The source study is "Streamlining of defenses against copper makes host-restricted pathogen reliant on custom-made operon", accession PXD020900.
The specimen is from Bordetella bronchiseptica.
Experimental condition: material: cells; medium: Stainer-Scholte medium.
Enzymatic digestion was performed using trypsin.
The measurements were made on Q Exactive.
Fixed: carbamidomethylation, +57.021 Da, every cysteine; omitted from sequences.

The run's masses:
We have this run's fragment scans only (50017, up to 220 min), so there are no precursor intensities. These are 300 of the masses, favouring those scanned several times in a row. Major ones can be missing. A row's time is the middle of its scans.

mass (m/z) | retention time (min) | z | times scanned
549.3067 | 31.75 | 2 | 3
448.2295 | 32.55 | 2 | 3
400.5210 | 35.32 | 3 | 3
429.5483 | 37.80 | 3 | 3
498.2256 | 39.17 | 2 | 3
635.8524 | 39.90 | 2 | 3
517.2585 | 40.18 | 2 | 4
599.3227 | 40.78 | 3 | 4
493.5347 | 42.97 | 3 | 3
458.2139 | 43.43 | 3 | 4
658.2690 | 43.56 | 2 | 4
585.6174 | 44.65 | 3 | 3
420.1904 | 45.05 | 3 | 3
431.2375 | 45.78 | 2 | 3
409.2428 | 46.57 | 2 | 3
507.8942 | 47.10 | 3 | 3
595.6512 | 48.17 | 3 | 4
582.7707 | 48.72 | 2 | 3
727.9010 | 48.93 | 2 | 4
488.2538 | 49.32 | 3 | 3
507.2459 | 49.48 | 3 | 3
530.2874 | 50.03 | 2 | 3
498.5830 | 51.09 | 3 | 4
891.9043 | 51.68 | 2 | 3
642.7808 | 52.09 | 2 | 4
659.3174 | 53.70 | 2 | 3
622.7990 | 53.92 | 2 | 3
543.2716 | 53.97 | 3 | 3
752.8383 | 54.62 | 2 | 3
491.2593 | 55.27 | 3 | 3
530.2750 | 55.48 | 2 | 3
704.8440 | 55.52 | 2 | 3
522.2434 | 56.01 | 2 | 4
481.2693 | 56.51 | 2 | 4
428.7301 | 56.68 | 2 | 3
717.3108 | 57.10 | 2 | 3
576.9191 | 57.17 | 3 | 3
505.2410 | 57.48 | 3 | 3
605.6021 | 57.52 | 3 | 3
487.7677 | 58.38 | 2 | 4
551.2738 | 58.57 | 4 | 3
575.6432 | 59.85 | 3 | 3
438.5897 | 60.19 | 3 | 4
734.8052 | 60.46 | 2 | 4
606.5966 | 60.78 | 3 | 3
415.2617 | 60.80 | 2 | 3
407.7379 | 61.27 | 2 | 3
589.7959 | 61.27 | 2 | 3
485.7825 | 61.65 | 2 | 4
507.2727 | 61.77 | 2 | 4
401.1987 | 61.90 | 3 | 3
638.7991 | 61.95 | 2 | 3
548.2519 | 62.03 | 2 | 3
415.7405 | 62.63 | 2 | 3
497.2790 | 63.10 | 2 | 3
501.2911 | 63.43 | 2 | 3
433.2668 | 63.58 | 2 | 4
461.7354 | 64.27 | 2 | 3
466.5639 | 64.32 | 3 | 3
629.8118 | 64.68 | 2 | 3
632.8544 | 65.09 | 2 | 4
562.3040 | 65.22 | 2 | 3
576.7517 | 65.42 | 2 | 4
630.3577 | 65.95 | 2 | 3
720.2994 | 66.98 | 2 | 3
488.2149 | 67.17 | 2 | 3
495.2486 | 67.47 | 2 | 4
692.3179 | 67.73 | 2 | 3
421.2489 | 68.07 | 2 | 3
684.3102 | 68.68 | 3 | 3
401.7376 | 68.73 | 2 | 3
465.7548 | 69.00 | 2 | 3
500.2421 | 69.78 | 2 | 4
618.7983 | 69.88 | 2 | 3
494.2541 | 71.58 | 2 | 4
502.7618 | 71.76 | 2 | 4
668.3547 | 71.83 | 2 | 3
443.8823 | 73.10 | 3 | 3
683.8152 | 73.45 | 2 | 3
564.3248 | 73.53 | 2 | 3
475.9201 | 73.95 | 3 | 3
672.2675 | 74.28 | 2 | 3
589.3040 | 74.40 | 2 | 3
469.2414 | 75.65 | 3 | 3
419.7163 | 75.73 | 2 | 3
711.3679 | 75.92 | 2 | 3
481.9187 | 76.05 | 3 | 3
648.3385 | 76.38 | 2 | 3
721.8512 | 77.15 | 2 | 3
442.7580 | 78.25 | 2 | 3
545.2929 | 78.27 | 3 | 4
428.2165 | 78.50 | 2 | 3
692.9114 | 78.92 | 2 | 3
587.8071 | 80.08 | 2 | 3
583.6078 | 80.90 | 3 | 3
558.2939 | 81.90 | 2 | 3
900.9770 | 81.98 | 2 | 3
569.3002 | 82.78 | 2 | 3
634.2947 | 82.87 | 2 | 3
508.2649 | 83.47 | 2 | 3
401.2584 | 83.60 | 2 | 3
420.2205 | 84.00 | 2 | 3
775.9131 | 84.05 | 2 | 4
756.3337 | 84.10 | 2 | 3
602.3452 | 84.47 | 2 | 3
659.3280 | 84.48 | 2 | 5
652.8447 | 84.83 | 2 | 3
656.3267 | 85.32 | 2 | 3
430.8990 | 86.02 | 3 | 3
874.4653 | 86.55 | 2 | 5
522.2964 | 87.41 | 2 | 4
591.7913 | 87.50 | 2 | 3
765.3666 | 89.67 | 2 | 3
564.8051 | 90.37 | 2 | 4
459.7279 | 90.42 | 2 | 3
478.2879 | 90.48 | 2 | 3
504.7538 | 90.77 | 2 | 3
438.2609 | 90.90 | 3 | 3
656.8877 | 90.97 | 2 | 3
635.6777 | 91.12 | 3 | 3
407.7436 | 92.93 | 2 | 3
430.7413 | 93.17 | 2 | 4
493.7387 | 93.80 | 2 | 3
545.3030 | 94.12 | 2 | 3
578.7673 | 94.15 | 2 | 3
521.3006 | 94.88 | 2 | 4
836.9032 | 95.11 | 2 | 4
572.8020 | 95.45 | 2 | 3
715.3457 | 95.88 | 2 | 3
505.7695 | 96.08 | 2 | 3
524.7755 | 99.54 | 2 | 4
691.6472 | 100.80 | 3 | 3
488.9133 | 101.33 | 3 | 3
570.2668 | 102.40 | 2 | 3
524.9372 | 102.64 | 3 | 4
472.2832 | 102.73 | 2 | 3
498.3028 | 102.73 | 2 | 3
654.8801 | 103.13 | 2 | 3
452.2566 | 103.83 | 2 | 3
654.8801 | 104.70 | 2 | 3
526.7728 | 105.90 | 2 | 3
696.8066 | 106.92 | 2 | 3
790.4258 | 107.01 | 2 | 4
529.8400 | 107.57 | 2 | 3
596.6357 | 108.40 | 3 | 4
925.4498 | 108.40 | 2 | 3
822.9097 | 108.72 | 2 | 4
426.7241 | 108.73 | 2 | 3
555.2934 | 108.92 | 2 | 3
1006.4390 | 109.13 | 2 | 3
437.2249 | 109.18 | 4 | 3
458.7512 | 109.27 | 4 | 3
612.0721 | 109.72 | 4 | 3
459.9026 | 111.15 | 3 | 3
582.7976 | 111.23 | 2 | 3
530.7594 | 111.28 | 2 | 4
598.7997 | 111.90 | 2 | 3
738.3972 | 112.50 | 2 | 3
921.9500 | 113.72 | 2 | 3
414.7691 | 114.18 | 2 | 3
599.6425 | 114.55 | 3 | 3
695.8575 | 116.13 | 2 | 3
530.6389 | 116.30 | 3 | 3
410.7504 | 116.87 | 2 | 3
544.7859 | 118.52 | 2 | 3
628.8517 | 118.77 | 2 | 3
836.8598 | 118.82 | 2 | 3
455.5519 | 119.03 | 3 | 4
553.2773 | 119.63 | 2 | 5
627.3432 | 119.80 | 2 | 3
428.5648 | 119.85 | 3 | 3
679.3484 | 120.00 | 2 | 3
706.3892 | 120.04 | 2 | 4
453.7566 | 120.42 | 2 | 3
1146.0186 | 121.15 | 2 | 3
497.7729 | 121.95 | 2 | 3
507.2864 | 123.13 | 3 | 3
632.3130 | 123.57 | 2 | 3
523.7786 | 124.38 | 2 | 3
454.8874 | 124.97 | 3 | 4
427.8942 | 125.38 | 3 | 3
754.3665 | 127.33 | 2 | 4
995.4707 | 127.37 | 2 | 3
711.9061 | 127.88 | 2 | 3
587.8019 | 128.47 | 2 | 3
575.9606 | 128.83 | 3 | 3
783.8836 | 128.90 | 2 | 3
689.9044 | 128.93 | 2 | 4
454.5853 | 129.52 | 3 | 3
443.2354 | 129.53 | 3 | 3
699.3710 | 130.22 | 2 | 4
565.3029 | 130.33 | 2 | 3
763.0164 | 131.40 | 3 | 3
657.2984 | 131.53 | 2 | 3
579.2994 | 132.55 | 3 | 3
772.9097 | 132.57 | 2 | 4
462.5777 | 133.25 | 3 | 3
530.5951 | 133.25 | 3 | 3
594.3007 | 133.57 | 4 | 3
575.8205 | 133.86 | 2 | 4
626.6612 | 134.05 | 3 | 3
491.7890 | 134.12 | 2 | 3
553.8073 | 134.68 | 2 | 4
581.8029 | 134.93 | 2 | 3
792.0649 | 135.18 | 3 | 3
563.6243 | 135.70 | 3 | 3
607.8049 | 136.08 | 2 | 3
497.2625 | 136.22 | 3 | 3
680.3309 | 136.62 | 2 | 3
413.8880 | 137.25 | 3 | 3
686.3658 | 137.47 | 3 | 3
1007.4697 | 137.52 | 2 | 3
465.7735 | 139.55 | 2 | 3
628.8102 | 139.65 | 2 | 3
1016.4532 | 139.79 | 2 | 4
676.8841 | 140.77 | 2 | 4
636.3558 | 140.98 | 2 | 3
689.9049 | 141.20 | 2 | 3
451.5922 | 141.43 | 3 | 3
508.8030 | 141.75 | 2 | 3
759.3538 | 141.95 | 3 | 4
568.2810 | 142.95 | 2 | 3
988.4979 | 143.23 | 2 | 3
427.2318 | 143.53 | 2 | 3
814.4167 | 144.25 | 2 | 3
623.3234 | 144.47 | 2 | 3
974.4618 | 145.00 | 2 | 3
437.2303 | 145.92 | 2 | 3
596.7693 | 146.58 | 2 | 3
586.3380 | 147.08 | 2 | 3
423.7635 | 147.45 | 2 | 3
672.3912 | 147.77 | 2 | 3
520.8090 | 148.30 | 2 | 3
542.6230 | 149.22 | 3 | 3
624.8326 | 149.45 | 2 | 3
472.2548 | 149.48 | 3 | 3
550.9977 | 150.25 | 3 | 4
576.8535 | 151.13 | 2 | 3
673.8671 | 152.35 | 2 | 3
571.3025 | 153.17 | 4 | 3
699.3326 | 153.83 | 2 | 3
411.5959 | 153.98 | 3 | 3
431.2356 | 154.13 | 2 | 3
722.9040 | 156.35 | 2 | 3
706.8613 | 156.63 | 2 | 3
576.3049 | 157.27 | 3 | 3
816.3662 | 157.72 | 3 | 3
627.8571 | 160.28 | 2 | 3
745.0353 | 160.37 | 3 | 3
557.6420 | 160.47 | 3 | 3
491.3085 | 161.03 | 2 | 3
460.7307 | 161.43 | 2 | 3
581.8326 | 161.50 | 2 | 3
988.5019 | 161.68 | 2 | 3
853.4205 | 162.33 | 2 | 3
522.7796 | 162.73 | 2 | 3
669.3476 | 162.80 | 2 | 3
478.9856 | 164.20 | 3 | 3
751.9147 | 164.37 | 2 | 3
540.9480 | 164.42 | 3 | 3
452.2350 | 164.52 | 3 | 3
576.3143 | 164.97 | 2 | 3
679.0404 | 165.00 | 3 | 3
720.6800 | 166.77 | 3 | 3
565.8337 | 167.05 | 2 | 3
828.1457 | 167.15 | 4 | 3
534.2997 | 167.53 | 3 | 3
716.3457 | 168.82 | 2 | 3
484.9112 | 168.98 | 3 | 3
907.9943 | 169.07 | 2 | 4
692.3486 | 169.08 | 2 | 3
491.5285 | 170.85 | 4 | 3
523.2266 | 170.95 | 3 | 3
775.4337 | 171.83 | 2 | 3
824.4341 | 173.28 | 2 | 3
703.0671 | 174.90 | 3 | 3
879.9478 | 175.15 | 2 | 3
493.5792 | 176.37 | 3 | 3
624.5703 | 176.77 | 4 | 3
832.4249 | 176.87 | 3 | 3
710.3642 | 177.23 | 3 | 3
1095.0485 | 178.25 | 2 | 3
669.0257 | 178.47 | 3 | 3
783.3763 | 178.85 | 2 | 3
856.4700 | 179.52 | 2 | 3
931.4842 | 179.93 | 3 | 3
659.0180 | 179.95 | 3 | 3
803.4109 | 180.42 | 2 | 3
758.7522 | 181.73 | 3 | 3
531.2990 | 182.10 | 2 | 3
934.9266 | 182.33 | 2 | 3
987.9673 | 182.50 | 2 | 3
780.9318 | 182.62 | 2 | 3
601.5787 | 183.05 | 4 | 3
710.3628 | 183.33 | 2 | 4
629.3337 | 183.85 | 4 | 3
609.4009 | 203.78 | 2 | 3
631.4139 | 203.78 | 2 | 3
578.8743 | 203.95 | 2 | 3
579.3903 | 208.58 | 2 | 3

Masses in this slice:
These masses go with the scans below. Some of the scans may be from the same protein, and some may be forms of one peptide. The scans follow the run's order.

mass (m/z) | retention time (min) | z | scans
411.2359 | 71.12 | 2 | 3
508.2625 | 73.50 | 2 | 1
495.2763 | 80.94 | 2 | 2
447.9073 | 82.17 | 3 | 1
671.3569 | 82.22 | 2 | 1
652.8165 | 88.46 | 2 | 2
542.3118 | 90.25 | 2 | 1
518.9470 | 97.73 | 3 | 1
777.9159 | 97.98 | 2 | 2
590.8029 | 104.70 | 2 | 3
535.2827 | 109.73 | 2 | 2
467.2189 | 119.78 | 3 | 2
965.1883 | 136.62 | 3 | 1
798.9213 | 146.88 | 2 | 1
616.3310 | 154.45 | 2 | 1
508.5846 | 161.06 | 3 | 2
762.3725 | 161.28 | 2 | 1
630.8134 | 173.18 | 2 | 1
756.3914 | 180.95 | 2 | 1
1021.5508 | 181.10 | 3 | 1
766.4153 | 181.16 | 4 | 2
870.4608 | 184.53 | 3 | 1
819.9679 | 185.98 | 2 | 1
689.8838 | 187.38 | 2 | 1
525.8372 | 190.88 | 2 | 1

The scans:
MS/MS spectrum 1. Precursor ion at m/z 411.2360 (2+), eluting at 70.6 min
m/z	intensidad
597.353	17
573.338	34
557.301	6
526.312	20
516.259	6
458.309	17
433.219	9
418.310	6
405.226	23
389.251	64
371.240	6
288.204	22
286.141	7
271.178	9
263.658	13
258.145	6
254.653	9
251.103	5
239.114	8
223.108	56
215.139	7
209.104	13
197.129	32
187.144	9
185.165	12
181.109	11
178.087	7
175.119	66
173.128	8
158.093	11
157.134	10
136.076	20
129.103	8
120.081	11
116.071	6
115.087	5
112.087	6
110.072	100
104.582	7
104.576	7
Fragment assignments: 175.119: y1, 288.204: y2, 389.251: y3, 526.312: y4, 263.658: y4++, 597.353: y5, 433.219: b4, 158.093: y1-NH3, 271.178: y2-NH3, 371.240: y3-H2O, 254.653: y4-H2O++, 516.259: b5-H2O, 197.129: a2, 405.226: a4, 181.109: internal AH-CO, 187.144: internal TL-CO, 209.104: internal AH, 215.139: internal TL, 239.114: internal HT, 110.072: H immonium, 112.087: R-NH3 immonium
Suggested sequence: [Gln->pyro-Glu]-QLAHTLR
How sure: very high, 99%

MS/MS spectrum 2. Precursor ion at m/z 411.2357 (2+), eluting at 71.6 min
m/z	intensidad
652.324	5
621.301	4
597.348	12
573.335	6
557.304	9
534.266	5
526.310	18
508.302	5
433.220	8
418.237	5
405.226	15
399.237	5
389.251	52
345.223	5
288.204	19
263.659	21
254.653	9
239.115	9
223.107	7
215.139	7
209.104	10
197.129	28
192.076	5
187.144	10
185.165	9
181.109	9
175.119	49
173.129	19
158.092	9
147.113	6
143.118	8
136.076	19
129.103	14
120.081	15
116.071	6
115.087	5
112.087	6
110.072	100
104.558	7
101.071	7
The same precursor as scan 1. The peaks in common include scan 1's b4, y1, y2, y3, y4, y4++ and y5.
Fragment assignments: 175.119: y1, 288.204: y2, 389.251: y3, 526.310: y4, 263.659: y4++, 597.348: y5, 433.220: b4, 534.266: b5, 158.092: y1-NH3, 508.302: y4-H2O, 254.653: y4-H2O++, 197.129: a2, 405.226: a4, 181.109: internal AH-CO, 187.144: internal TL-CO, 209.104: internal AH, 215.139: internal TL, 239.115: internal HT, 101.071: Q immonium, 110.072: H immonium, 112.087: R-NH3 immonium
Suggested sequence: [Gln->pyro-Glu]-QLAHTLR
How sure: very high, 99%

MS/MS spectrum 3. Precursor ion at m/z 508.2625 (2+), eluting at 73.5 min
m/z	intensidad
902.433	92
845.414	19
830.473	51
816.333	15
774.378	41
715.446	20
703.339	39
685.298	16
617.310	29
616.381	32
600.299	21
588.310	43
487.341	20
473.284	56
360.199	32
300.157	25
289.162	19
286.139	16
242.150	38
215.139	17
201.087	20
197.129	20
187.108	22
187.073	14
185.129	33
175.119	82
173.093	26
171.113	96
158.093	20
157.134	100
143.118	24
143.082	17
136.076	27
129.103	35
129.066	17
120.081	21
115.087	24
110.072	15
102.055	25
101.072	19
Fragment assignments: 175.119: y1, 289.162: y3, 360.199: y4, 473.284: y5, 588.310: y6, 703.339: y7, 774.378: y8, 845.414: y9, 902.433: y10, 171.113: b2, 242.150: b3, 158.093: y1-NH3, 143.118: a2, 101.072: internal GA-CO, 115.087: internal AA-CO, 129.066: internal GA, 143.082: internal AA, 187.073: internal AD
Suggested sequence: IGAADDLAGGR
How sure: very high, 99%
Looks chimeric with: AIDVEAIKR (2+), giving 185.129: b2, 300.157: b3, 616.381: y5, 715.446: y6, 830.473: y7

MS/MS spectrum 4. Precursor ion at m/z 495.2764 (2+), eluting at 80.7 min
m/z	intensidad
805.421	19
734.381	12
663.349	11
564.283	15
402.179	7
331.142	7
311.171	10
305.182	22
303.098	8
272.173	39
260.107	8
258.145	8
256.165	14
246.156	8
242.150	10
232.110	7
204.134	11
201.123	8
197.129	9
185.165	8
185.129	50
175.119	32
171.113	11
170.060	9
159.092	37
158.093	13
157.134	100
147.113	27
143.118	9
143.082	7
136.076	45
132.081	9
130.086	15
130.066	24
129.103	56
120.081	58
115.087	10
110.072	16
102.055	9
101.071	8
Fragment assignments: 147.113: y1, 204.134: y2, 305.182: y3, 564.283: y5, 663.349: y6, 734.381: y7, 805.421: y8, 185.129: b2, 256.165: b3, 129.103: y1-H2O, 130.086: y1-NH3, 157.134: a2, 242.150: internal AAV, 258.145: internal VTG, 331.142: internal AVC, 402.179: internal AAVC
Suggested sequence: ALAAVCVTGK
How sure: very high, 99%

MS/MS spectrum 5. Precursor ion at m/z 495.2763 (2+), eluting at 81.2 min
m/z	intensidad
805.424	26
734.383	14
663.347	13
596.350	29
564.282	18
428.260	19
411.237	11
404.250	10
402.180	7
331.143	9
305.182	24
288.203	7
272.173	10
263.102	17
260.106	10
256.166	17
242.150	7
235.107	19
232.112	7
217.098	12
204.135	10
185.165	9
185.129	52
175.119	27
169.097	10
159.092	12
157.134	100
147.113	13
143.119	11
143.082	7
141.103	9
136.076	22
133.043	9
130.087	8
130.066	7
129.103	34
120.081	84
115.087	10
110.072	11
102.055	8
Same precursor as scan 4. The peaks in common include scan 4's b3, y1, y2, y3, y5, y6, y7 and y8.
Fragment assignments: 147.113: y1, 204.135: y2, 305.182: y3, 404.250: y4, 564.282: y5, 663.347: y6, 734.383: y7, 805.424: y8, 185.129: b2, 256.166: b3, 129.103: y1-H2O, 130.087: y1-NH3, 157.134: a2, 115.087: internal AA-CO, 143.082: internal AA, 232.112: internal VC-CO, 242.150: internal AAV, 260.106: internal VC, 331.143: internal AVC, 402.180: internal AAVC, 133.043: C(cam) immonium
Suggested sequence: ALAAVCVTGK
How sure: very high, 99%

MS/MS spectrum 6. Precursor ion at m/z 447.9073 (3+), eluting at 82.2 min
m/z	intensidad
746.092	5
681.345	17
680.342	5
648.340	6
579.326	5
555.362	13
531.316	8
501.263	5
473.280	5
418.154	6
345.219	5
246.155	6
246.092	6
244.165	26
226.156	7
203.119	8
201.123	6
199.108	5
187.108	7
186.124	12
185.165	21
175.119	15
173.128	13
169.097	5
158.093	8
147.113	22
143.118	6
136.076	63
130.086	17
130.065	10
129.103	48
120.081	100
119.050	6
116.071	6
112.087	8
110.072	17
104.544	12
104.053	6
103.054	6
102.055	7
Fragment assignments: 147.113: y1, 244.165: y2, 345.219: y3, 531.316: y5, 501.263: b5, 648.340: b6, 129.103: y1-H2O, 130.086: y1-NH3, 226.156: y2-H2O, 169.097: internal SV-H2O, 173.128: internal VT-CO, 186.124: internal GK, 187.108: internal SV, 199.108: internal TP, 201.123: internal VT, 102.055: E immonium, 120.081: F immonium, 136.076: Y immonium
Suggested sequence: SGKEVFYSVTPK
How sure: very high, 99%

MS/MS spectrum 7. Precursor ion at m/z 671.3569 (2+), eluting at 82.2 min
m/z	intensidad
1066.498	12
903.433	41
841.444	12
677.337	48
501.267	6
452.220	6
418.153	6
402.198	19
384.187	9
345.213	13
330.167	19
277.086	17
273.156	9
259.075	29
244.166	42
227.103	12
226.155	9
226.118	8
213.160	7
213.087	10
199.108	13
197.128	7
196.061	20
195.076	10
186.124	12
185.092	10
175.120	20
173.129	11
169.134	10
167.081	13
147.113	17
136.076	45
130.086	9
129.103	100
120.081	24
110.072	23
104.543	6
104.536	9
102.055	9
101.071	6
Same neutral mass as scan 6, in a different charge state and at about the same time. Recurring here: that scan's b5, y1, y2 and y3.
Fragment assignments: 147.113: y1, 244.166: y2, 345.213: y3, 841.444: y7, 273.156: b3, 402.198: b4, 501.267: b5, 129.103: y1-H2O, 130.086: y1-NH3, 226.155: y2-H2O, 384.187: b4-H2O, 102.055: E immonium, 120.081: F immonium, 136.076: Y immonium
Suggested sequence: SGKEVFYSVTPK
How sure: very high, 99%

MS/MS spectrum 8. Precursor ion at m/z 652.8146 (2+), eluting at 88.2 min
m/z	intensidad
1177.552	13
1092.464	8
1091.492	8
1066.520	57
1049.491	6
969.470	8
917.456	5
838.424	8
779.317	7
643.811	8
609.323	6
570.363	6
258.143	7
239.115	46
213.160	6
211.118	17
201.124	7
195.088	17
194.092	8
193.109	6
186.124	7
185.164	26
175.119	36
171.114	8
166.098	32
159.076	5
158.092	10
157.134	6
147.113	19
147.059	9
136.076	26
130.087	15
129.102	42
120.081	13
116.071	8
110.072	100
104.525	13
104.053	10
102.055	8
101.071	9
Fragment assignments: 175.119: y1, 838.424: y6, 969.470: y7, 1066.520: y8, 239.115: b2, 158.092: y1-NH3, 1049.491: y8-NH3, 211.118: a2, 643.811: p-H2O++, 101.071: Q immonium, 104.053: M immonium, 110.072: H immonium, 136.076: Y immonium
Suggested sequence: HTPMMQQYLR
How sure: high, 90%

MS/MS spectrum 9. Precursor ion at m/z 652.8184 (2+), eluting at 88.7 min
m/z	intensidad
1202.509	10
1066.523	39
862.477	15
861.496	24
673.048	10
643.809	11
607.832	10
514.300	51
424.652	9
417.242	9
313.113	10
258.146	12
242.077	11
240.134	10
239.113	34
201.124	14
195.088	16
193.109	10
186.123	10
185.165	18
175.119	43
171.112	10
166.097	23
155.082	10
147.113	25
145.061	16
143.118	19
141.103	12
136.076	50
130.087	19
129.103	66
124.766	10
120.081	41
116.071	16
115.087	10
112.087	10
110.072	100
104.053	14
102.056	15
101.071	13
The same precursor as scan 8. Recurring here: scan 8's b2, y1 and y8.
Fragment assignments: 175.119: y1, 1066.523: y8, 239.113: b2, 643.809: p-H2O++, 101.071: Q immonium, 104.053: M immonium, 110.072: H immonium, 112.087: R-NH3 immonium, 136.076: Y immonium
Suggested sequence: HTPMMQQYLR
How sure: low, 60%

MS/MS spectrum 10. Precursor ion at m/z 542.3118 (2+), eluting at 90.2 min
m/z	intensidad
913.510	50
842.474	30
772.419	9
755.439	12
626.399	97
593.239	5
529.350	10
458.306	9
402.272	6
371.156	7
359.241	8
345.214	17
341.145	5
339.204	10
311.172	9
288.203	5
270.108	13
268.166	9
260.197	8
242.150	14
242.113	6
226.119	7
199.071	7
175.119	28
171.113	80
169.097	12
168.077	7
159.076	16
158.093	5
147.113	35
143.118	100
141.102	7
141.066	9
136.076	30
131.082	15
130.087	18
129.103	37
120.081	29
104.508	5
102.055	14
Fragment assignments: 175.119: y1, 288.203: y2, 359.241: y3, 458.306: y4, 529.350: y5, 626.399: y6, 755.439: y7, 842.474: y8, 913.510: y9, 171.113: b2, 242.150: b3, 158.093: y1-NH3, 311.172: b4-H2O, 143.118: a2, 131.082: internal AS-CO, 141.066: internal AS-H2O, 141.102: internal PA-CO, 159.076: internal AS, 169.097: internal PA, 268.166: internal PAV, 339.204: internal PAVA, 102.055: E immonium
Suggested sequence: AVASEPAVAIR
How sure: very high, 99%

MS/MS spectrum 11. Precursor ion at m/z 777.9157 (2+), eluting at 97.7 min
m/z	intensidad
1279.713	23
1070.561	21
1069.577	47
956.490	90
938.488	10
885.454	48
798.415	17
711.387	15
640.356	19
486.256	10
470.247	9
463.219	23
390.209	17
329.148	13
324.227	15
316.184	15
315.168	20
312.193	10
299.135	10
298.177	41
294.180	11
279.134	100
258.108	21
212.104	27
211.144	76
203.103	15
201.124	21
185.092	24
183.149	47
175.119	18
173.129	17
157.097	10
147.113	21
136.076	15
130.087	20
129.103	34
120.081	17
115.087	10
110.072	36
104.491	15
Fragment assignments: 175.119: y1, 390.209: y4, 640.356: y6, 711.387: y7, 798.415: y8, 885.454: y9, 956.490: y10, 1069.577: y11, 1279.713: y13, 486.256: b5, 938.488: y10-H2O, 258.108: b3-H2O, 294.180: internal TPL-H2O, 312.193: internal TPL, 324.227: internal PLI, 110.072: H immonium
Suggested sequence: SSTPLIASSAHLASGR
How sure: very high, 99%

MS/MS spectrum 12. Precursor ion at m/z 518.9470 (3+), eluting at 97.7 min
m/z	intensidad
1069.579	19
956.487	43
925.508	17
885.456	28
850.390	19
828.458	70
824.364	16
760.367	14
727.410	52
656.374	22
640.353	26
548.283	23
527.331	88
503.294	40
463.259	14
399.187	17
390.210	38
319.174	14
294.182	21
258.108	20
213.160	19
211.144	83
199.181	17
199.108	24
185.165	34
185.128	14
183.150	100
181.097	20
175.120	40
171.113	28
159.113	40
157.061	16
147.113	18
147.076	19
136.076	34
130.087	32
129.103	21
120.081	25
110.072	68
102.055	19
Same neutral mass as scan 11, in a different charge state and at about the same time. Recurring here: that scan's y1, y4, y6, y9, y10 and y11.
Fragment assignments: 175.120: y1, 319.174: y3, 390.210: y4, 503.294: y5, 640.353: y6, 885.456: y9, 956.487: y10, 1069.579: y11, 157.061: b2-H2O, 258.108: b3-H2O, 147.076: a2, 110.072: H immonium
Suggested sequence: SSTPLIASSAHLASGR
How sure: very high, 99%
Looks chimeric with: LPTAEPALAR (2+), giving 211.144: b2, 527.331: y5, 656.374: y6, 727.410: y7, 828.458: y8, 925.508: y9

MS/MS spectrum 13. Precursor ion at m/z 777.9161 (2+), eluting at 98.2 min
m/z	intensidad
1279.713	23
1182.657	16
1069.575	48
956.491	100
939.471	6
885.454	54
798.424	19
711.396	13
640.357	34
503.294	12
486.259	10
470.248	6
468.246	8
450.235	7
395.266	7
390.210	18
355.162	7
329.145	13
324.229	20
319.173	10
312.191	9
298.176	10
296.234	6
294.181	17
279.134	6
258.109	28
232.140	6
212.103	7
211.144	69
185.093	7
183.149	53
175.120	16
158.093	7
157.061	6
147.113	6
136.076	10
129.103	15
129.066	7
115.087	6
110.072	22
Same precursor as scan 11. Recurring here: scan 11's y4, y6, y7, y8, y9, y10, y11 and y13.
Fragment assignments: 175.120: y1, 232.140: y2, 319.173: y3, 390.210: y4, 503.294: y5, 640.357: y6, 711.396: y7, 798.424: y8, 885.454: y9, 956.491: y10, 1069.575: y11, 1182.657: y12, 1279.713: y13, 486.259: b5, 158.093: y1-NH3, 939.471: y10-NH3, 157.061: b2-H2O, 258.109: b3-H2O, 355.162: b4-H2O, 468.246: b5-H2O, 183.149: internal PL-CO, 211.144: internal PL, 294.181: internal TPL-H2O, 312.191: internal TPL, 324.229: internal PLI, 395.266: internal PLIA, 110.072: H immonium
Suggested sequence: SSTPLIASSAHLASGR
How sure: very high, 99%

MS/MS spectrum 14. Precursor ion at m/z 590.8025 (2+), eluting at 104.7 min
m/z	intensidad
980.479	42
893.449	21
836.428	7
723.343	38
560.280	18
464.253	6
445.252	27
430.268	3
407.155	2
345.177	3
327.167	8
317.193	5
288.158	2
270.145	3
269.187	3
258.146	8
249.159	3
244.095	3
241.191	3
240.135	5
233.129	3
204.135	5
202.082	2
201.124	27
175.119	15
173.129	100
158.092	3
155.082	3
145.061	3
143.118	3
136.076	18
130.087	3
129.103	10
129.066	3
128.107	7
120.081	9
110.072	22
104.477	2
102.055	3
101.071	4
Fragment assignments: 175.119: y1, 317.193: y3, 445.252: y4, 560.280: y5, 723.343: y6, 836.428: y7, 893.449: y8, 980.479: y9, 201.124: b2, 288.158: b3, 345.177: b4, 158.092: y1-NH3, 270.145: b3-H2O, 327.167: b4-H2O, 173.129: a2, 145.061: internal SG, 240.135: internal LSG-H2O, 244.095: internal DQ, 258.146: internal LSG, 407.155: internal YDQ, 101.071: Q immonium, 136.076: Y immonium
Suggested sequence: SLSGLYDQAAR
How sure: very high, 99%

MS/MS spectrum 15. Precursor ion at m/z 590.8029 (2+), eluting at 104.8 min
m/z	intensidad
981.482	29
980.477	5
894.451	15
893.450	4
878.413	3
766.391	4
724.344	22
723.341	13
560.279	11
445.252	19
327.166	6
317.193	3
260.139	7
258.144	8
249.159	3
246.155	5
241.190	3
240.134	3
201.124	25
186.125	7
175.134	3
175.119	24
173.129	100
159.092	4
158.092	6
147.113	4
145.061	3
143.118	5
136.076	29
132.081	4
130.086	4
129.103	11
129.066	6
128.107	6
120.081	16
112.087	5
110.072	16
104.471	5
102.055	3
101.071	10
The same precursor as scan 14 and at about the same time. Recurring here: that scan's b2, y1, y3, y4, y5, y6, y8 and y9.
Fragment assignments: 175.119: y1, 246.155: y2, 317.193: y3, 445.252: y4, 560.279: y5, 723.341: y6, 893.450: y8, 980.477: y9, 201.124: b2, 158.092: y1-NH3, 327.166: b4-H2O, 173.129: a2, 145.061: internal SG, 240.134: internal LSG-H2O, 258.144: internal LSG, 101.071: Q immonium, 112.087: R-NH3 immonium, 136.076: Y immonium
Suggested sequence: SLSGLYDQAAR
How sure: very high, 99%

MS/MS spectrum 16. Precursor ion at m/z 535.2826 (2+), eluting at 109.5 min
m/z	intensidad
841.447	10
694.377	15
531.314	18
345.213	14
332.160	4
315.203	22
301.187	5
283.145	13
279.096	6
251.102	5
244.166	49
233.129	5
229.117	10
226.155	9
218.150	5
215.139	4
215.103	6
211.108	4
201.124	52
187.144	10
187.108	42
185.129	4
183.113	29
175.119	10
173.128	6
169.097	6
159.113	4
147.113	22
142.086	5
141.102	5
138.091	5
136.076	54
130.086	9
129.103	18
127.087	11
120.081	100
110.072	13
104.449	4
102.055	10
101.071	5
Compared with scan 7, this peptide measures about 272.15 Da lighter. Recurring here: that scan's y1, y2, y3 and y7. Shifted by that mass: that scan's b5 to 229.117 (b2 here).
Fragment assignments: 147.113: y1, 244.166: y2, 345.213: y3, 531.314: y5, 694.377: y6, 841.447: y7, 229.117: b2, 129.103: y1-H2O, 130.086: y1-NH3, 226.155: y2-H2O, 211.108: b2-H2O, 102.055: a1, 201.124: a2, 159.113: internal SV-CO, 169.097: internal SV-H2O, 187.108: internal SV, 251.102: internal YS, 120.081: F immonium, 136.076: Y immonium
Suggested sequence: EVFYSVTPK
How sure: very high, 99%

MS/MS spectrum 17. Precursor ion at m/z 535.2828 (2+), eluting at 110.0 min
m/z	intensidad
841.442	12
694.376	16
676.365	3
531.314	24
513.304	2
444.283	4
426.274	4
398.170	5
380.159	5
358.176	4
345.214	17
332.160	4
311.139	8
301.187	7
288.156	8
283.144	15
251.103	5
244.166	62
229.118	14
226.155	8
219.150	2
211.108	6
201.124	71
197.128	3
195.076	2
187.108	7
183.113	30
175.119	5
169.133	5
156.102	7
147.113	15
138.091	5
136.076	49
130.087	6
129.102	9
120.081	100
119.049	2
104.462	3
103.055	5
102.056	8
Same precursor as scan 16. Recurring here: scan 16's b2, y1, y2, y3, y5, y6 and y7.
Fragment assignments: 147.113: y1, 244.166: y2, 345.214: y3, 444.283: y4, 531.314: y5, 694.376: y6, 841.442: y7, 229.118: b2, 129.102: y1-H2O, 130.087: y1-NH3, 226.155: y2-H2O, 426.274: y4-H2O, 513.304: y5-H2O, 676.365: y6-H2O, 211.108: b2-H2O, 358.176: b3-H2O, 102.056: a1, 201.124: a2, 187.108: internal SV, 251.103: internal YS, 283.144: internal FY-CO, 288.156: internal SVT, 311.139: internal FY, 380.159: internal FYS-H2O, 398.170: internal FYS, 120.081: F immonium, 136.076: Y immonium
Suggested sequence: EVFYSVTPK
How sure: very high, 99%

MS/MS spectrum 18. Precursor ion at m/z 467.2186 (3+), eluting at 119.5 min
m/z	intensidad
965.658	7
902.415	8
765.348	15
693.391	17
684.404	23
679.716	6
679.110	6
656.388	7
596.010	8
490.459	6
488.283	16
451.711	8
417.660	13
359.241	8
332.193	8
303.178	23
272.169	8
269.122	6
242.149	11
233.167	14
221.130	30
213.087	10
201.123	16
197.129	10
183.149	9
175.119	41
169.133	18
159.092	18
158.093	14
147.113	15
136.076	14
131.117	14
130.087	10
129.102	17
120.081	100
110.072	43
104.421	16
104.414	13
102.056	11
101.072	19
Fragment assignments: 175.119: y1, 303.178: y3, 765.348: y7, 902.415: y8, 451.711: y8++, 197.129: b2, 158.093: y1-NH3, 169.133: a2, 213.087: internal PD, 102.056: E immonium, 110.072: H immonium, 120.081: F immonium, 159.092: W immonium
Suggested sequence: VPDWHFEADGAR
How sure: high, 90%

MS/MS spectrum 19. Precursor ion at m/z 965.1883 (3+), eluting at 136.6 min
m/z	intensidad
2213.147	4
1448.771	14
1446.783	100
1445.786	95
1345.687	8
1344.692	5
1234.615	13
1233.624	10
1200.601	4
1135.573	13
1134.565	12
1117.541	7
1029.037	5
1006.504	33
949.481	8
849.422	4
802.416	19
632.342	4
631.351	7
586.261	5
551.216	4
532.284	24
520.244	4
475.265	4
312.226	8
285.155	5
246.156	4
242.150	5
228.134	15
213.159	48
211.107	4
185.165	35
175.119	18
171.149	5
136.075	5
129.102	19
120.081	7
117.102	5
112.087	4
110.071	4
Fragment assignments: -
Suggested sequence: unidentified

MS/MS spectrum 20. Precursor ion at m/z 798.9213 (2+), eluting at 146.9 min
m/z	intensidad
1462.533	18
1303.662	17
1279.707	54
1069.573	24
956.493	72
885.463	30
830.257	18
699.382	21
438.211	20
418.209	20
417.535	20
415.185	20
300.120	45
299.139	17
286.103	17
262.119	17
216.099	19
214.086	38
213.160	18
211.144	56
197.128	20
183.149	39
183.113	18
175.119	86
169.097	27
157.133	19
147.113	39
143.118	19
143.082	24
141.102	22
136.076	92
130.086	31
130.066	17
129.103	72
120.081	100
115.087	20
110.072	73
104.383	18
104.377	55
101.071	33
Compared with scan 12, the neutral mass is about 42.01 Da heavier. Shared peaks include that scan's y1, y9, y10 and y11.
Fragment assignments: 175.119: y1, 885.463: y9, 956.493: y10, 1069.573: y11, 1279.707: y13, 415.185: b4, 300.120: b3-H2O, 216.099: internal ASG, 110.072: H immonium
Suggested sequence: [Acetyl]-SSTPLIASSAHLASGR
How sure: high, 90%

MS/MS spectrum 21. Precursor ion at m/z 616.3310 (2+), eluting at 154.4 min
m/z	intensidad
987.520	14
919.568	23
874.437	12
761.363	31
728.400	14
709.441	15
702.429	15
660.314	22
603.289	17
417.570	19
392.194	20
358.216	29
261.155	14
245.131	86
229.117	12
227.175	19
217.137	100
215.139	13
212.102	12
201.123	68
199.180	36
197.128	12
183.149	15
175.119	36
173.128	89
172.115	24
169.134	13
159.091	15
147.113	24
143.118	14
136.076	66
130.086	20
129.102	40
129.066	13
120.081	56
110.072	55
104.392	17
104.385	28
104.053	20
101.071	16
Fragment assignments: 147.113: y1, 261.155: y3, 392.194: y4, 603.289: y6, 660.314: y7, 761.363: y8, 874.437: y9, 987.520: y10, 245.131: b2, 358.216: b3, 129.102: y1-H2O, 130.086: y1-NH3, 217.137: a2, 104.053: M immonium
Suggested sequence: MLLITGPNMGGK
How sure: very high, 99%

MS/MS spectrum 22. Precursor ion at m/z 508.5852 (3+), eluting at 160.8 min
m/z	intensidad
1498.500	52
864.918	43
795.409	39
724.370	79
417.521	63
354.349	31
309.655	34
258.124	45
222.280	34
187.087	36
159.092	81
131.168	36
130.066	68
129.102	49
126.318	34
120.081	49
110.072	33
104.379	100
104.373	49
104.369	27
Fragment assignments: 724.370: y7, 795.409: y8, 258.124: b2, 159.092: W immonium
Suggested sequence: AWDAWVAPGNSPPR
How sure: low, 60%

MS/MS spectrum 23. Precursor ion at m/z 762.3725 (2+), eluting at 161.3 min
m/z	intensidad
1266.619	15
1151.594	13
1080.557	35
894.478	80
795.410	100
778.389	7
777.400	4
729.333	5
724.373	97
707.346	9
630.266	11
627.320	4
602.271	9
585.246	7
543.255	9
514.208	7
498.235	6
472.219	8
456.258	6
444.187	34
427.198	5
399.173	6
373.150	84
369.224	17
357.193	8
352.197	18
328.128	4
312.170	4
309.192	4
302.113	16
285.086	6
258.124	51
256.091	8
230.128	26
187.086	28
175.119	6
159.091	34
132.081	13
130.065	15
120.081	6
Fragment assignments: 175.119: y1, 369.224: y3, 456.258: y4, 627.320: y6, 724.373: y7, 795.410: y8, 894.478: y9, 1080.557: y10, 1151.594: y11, 1266.619: y12, 258.124: b2, 373.150: b3, 444.187: b4, 630.266: b5, 729.333: b6, 352.197: y3-NH3, 707.346: y7-NH3, 777.400: y8-H2O, 778.389: y8-NH3, 230.128: a2, 602.271: a5, 302.113: internal WD, 357.193: internal AWV, 472.219: internal DAWV, 159.091: W immonium
Suggested sequence: AWDAWVAPGNSPPR
How sure: very high, 99%

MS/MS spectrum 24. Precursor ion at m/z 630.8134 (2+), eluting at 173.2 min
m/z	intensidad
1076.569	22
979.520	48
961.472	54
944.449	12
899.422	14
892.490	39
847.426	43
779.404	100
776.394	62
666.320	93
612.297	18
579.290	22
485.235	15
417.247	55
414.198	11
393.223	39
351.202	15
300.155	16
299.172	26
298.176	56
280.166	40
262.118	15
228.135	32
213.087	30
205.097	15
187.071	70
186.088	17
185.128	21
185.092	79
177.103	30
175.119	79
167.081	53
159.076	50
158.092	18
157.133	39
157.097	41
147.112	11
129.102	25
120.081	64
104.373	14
Fragment assignments: 175.119: y1, 417.247: y3, 776.394: y6, 847.426: y7, 961.472: y8, 187.071: b2, 300.155: b3, 414.198: b4, 485.235: b5, 158.092: y1-NH3, 612.297: y5-NH3, 944.449: y8-NH3, 159.076: a2, 299.172: internal ALN, 120.081: F immonium
Suggested sequence: DALNAFPDIER
How sure: very high, 99%
Looks chimeric with: IAPSILSADFAR (2+), giving 185.128: b2, 393.223: y3, 579.290: y5, 666.320: y6, 779.404: y7, 892.490: y8, 979.520: y9, 1076.569: y10

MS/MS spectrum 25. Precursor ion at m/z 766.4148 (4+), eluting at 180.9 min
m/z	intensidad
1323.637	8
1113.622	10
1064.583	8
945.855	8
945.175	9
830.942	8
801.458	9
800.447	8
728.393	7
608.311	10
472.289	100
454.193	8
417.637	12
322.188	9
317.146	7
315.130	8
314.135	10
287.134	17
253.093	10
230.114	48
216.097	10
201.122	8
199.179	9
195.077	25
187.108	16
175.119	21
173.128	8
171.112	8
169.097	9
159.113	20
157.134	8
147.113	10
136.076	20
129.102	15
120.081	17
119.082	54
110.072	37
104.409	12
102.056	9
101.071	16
Fragment assignments: 175.119: y1, 472.289: y4, 1113.622: y20++, 945.175: y26+++, 230.114: b2, 317.146: b3, 287.134: internal SQA, 322.188: internal LAH, 101.071: Q immonium, 102.056: E immonium, 110.072: H immonium, 136.076: Y immonium
Suggested sequence: TQSQALAHVQTIAAERPGQYVLLDPVTR
How sure: low, 60%

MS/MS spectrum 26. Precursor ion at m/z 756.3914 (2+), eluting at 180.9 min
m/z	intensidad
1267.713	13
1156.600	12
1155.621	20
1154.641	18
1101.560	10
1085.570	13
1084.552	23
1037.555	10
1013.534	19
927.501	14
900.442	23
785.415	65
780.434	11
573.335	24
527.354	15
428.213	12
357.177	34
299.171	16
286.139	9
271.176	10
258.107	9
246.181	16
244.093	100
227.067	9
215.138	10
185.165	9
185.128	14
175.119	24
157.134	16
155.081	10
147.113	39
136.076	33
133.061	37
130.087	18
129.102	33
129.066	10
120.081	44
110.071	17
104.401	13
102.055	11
Fragment assignments: 175.119: y1, 573.335: y5, 785.415: y7, 900.442: y8, 1013.534: y9, 244.093: b2, 357.177: b3, 428.213: b4, 227.067: b2-NH3, 157.134: internal LA-CO, 185.128: internal LA, 215.138: internal LT
Suggested sequence: DQLAAIDPDSLTPR
How sure: very high, 99%

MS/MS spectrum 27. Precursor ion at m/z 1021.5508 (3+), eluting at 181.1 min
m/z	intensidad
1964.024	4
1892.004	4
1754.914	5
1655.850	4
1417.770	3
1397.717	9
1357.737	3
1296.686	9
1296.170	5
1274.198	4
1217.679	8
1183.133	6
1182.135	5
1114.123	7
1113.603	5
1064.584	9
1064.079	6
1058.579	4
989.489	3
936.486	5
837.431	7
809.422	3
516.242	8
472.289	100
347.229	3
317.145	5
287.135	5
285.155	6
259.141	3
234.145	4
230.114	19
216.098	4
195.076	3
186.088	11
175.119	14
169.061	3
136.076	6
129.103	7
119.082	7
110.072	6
Fragment assignments: 175.119: y1, 472.289: y4, 1357.737: y12, 1064.079: y19++, 1113.603: y20++, 1217.679: y22++, 1274.198: y23++, 230.114: b2, 317.145: b3, 516.242: b5, 837.431: b8, 936.486: b9, 1182.135: b22++, 1296.170: b24++, 259.141: y2-NH3, 285.155: y5-H2O++, 1058.579: y9-NH3, 809.422: a8, 186.088: internal GQ, 216.098: internal QS, 287.135: internal SQA, 110.072: H immonium, 136.076: Y immonium, 1064.584: y19++ iso1
Suggested sequence: TQSQALAHVQTIAAERPGQYVLLDPVTR
How sure: high, 90%

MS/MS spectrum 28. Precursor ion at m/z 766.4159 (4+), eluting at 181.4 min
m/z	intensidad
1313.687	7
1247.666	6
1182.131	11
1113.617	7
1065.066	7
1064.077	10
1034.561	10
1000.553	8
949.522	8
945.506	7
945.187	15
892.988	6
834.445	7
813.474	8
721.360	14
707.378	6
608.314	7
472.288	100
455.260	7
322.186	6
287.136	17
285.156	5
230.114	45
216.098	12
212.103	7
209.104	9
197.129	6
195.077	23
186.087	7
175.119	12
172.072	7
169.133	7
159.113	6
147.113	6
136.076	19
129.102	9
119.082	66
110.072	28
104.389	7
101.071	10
Same neutral mass as scan 27, at another charge and at about the same time. Shared peaks include scan 27's b2, b22++, y1, y4, y19++ and y20++.
Fragment assignments: 175.119: y1, 472.288: y4, 892.988: y16++, 949.522: y17++, 1064.077: y19++, 1113.617: y20++, 945.187: y26+++, 230.114: b2, 1182.131: b22++, 455.260: y4-NH3, 285.156: y5-H2O++, 212.103: b2-H2O, 169.133: internal PV-CO, 186.087: internal GQ, 197.129: internal PV, 209.104: internal AH, 216.098: internal QS, 287.136: internal SQA, 322.186: internal LAH, 101.071: Q immonium, 110.072: H immonium, 136.076: Y immonium
Suggested sequence: TQSQALAHVQTIAAERPGQYVLLDPVTR
How sure: high, 90%

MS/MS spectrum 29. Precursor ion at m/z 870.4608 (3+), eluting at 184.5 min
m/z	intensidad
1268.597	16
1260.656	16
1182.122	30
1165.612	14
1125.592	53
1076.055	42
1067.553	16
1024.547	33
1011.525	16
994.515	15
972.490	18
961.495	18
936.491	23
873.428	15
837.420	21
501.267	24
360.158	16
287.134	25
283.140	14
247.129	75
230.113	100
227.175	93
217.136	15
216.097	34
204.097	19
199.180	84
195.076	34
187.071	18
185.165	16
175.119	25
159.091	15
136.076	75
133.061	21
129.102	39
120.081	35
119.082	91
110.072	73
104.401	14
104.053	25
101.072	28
Compared with scan 27, this peptide measures about 453.27 Da lighter. Recurring here: scan 27's b2, b8, b9 and b22++.
Fragment assignments: 247.129: y2, 1260.656: y11, 230.113: b2, 837.420: b8, 936.491: b9, 1165.612: b11, 994.515: b19++, 1076.055: b20++, 1125.592: b21++, 1182.122: b22++, 1067.553: b20-NH3++, 199.180: internal LL-CO, 216.097: internal QS, 227.175: internal LL, 283.140: internal PGQ, 287.134: internal SQA, 101.072: Q immonium, 110.072: H immonium, 136.076: Y immonium
Suggested sequence: TQSQALAHVQTIAAERPGQYVLLD
How sure: high, 90%

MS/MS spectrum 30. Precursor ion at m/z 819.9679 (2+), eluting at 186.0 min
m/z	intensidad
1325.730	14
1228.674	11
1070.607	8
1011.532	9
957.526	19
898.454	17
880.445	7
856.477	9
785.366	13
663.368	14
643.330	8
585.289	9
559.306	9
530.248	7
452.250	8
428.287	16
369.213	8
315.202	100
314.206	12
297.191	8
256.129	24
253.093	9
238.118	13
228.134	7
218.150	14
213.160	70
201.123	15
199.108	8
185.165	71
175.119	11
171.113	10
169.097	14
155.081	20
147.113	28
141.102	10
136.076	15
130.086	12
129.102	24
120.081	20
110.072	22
Fragment assignments: 147.113: y1, 218.150: y2, 315.202: y3, 428.287: y4, 856.477: y8, 957.526: y9, 1070.607: y10, 1228.674: y12, 1325.730: y13, 663.368: y13++, 213.160: b2, 314.206: b3, 129.102: y1-H2O, 130.086: y1-NH3, 201.123: y2-NH3, 297.191: y3-H2O, 185.165: a2, 141.102: internal PA-CO, 155.081: internal PG, 169.097: internal PA, 171.113: internal TP-CO, 199.108: internal TP, 238.118: internal TPG-H2O, 256.129: internal TPG, 369.213: internal PGTL, 585.289: internal PGTLTD
Suggested sequence: IVTPGTLTDEALLPAK
How sure: very high, 99%

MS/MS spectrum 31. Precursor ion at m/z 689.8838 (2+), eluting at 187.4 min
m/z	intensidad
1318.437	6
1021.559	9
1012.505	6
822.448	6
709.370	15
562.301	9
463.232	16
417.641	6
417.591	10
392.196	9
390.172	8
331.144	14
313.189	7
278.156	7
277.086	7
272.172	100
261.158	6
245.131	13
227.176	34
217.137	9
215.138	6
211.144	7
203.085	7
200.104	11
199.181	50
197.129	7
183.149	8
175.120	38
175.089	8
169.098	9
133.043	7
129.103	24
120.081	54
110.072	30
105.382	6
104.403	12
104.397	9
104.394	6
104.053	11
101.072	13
Fragment assignments: 278.156: y2, 392.196: y3, 463.232: y4, 562.301: y5, 709.370: y6, 822.448: y7, 1021.559: y9, 227.176: b2, 129.103: y1-H2O, 199.181: a2, 313.189: internal AQI, 331.144: internal MAQ, 101.072: Q immonium, 104.053: M immonium, 120.081: F immonium
Suggested sequence: ILMAQIFVANMK
How sure: very high, 99%

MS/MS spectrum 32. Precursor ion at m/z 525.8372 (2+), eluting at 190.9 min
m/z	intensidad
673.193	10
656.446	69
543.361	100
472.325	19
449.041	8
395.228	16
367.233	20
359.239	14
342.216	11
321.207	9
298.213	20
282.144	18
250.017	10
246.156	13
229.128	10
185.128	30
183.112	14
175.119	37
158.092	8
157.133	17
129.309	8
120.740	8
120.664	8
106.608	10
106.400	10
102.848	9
Fragment assignments: 175.119: y1, 246.156: y2, 359.239: y3, 472.325: y4, 543.361: y5, 656.446: y6, 282.144: b3, 395.228: b4, 158.092: y1-NH3, 229.128: y2-NH3, 342.216: y3-NH3, 183.112: a2, 367.233: a4, 157.133: internal AL-CO, 185.128: internal AL, 298.213: internal ALI
Suggested sequence: [Gln->pyro-Glu]-QVALIALLAR
How sure: very high, 99%

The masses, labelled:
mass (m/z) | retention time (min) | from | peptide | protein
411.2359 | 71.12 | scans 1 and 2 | [Gln->pyro-Glu]-QLAHTLR | Winged helix DNA-binding domain protein (A0ABR4RJR9)
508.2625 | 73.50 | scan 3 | IGAADDLAGGR | mutS
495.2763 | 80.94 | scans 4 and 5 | ALAAVCVTGK | mutS
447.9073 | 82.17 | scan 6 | SGKEVFYSVTPK | Winged helix DNA-binding domain protein (A0ABR4RJR9)
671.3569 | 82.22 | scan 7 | SGKEVFYSVTPK | Winged helix DNA-binding domain protein (A0ABR4RJR9)
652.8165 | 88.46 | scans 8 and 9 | HTPMMQQYLR | mutS
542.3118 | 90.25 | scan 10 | AVASEPAVAIR | mutS
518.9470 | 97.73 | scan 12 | SSTPLIASSAHLASGR | Winged helix DNA-binding domain protein (A0ABR4RJR9)
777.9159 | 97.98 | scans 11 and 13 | SSTPLIASSAHLASGR | Winged helix DNA-binding domain protein (A0ABR4RJR9)
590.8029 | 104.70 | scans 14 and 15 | SLSGLYDQAAR | Winged helix DNA-binding domain protein (A0ABR4RJR9)
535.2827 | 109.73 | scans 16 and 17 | EVFYSVTPK | Winged helix DNA-binding domain protein (A0ABR4RJR9)
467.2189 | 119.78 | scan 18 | VPDWHFEADGAR | mutS
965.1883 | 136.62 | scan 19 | no label | -
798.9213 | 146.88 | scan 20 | [Acetyl]-SSTPLIASSAHLASGR | Winged helix DNA-binding domain protein (A0ABR4RJR9)
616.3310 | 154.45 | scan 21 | MLLITGPNMGGK | mutS
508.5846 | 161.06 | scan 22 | AWDAWVAPGNSPPR (uncertain) | Endoribonuclease L-PSP (A0ABR4RIV3), if the peptide is right
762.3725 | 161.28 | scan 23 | AWDAWVAPGNSPPR | Endoribonuclease L-PSP (A0ABR4RIV3)
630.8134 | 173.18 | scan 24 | DALNAFPDIER | mutS
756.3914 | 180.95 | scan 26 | DQLAAIDPDSLTPR | mutS
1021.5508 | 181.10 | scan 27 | TQSQALAHVQTIAAERPGQYVLLDPVTR | mutS
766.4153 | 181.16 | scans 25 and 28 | TQSQALAHVQTIAAERPGQYVLLDPVTR | mutS
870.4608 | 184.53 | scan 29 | TQSQALAHVQTIAAERPGQYVLLD | mutS
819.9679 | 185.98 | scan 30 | IVTPGTLTDEALLPAK | mutS
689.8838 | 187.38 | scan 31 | ILMAQIFVANMK | Endoribonuclease L-PSP (A0ABR4RIV3)
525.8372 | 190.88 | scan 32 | [Gln->pyro-Glu]-QVALIALLAR | mutS

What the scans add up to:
- Scans 1, 2, 6, 7, 11, 12, 13, 14, 15, 16, 17 and 20: 5 peptides of Winged helix DNA-binding domain protein (L490_2795, A0ABR4RJR9). These scans cover residues 2-17, 104-115 and 148-165 of its 170 residues.
- Scans 3, 4, 5, 8, 10, 18, 21, 24, 26, 27, 28, 29, 30 and 32: 12 peptides of DNA mismatch repair protein MutS (mutS, Q7WLT5). These scans cover residues 9-18, 112-127, 131-140, 198-209, 246-273, 352-362, 423-433, 621-632, 638-647, 669-679 and 849-862 of its 876 residues. Scans 9 and 25 may belong here too.
- Scans 23 and 31: 2 peptides of Endoribonuclease L-PSP (L490_3557, A0ABR4RIV3). These scans cover residues 61-72 and 80-93 of its 116 residues. Scan 22 may belong here too.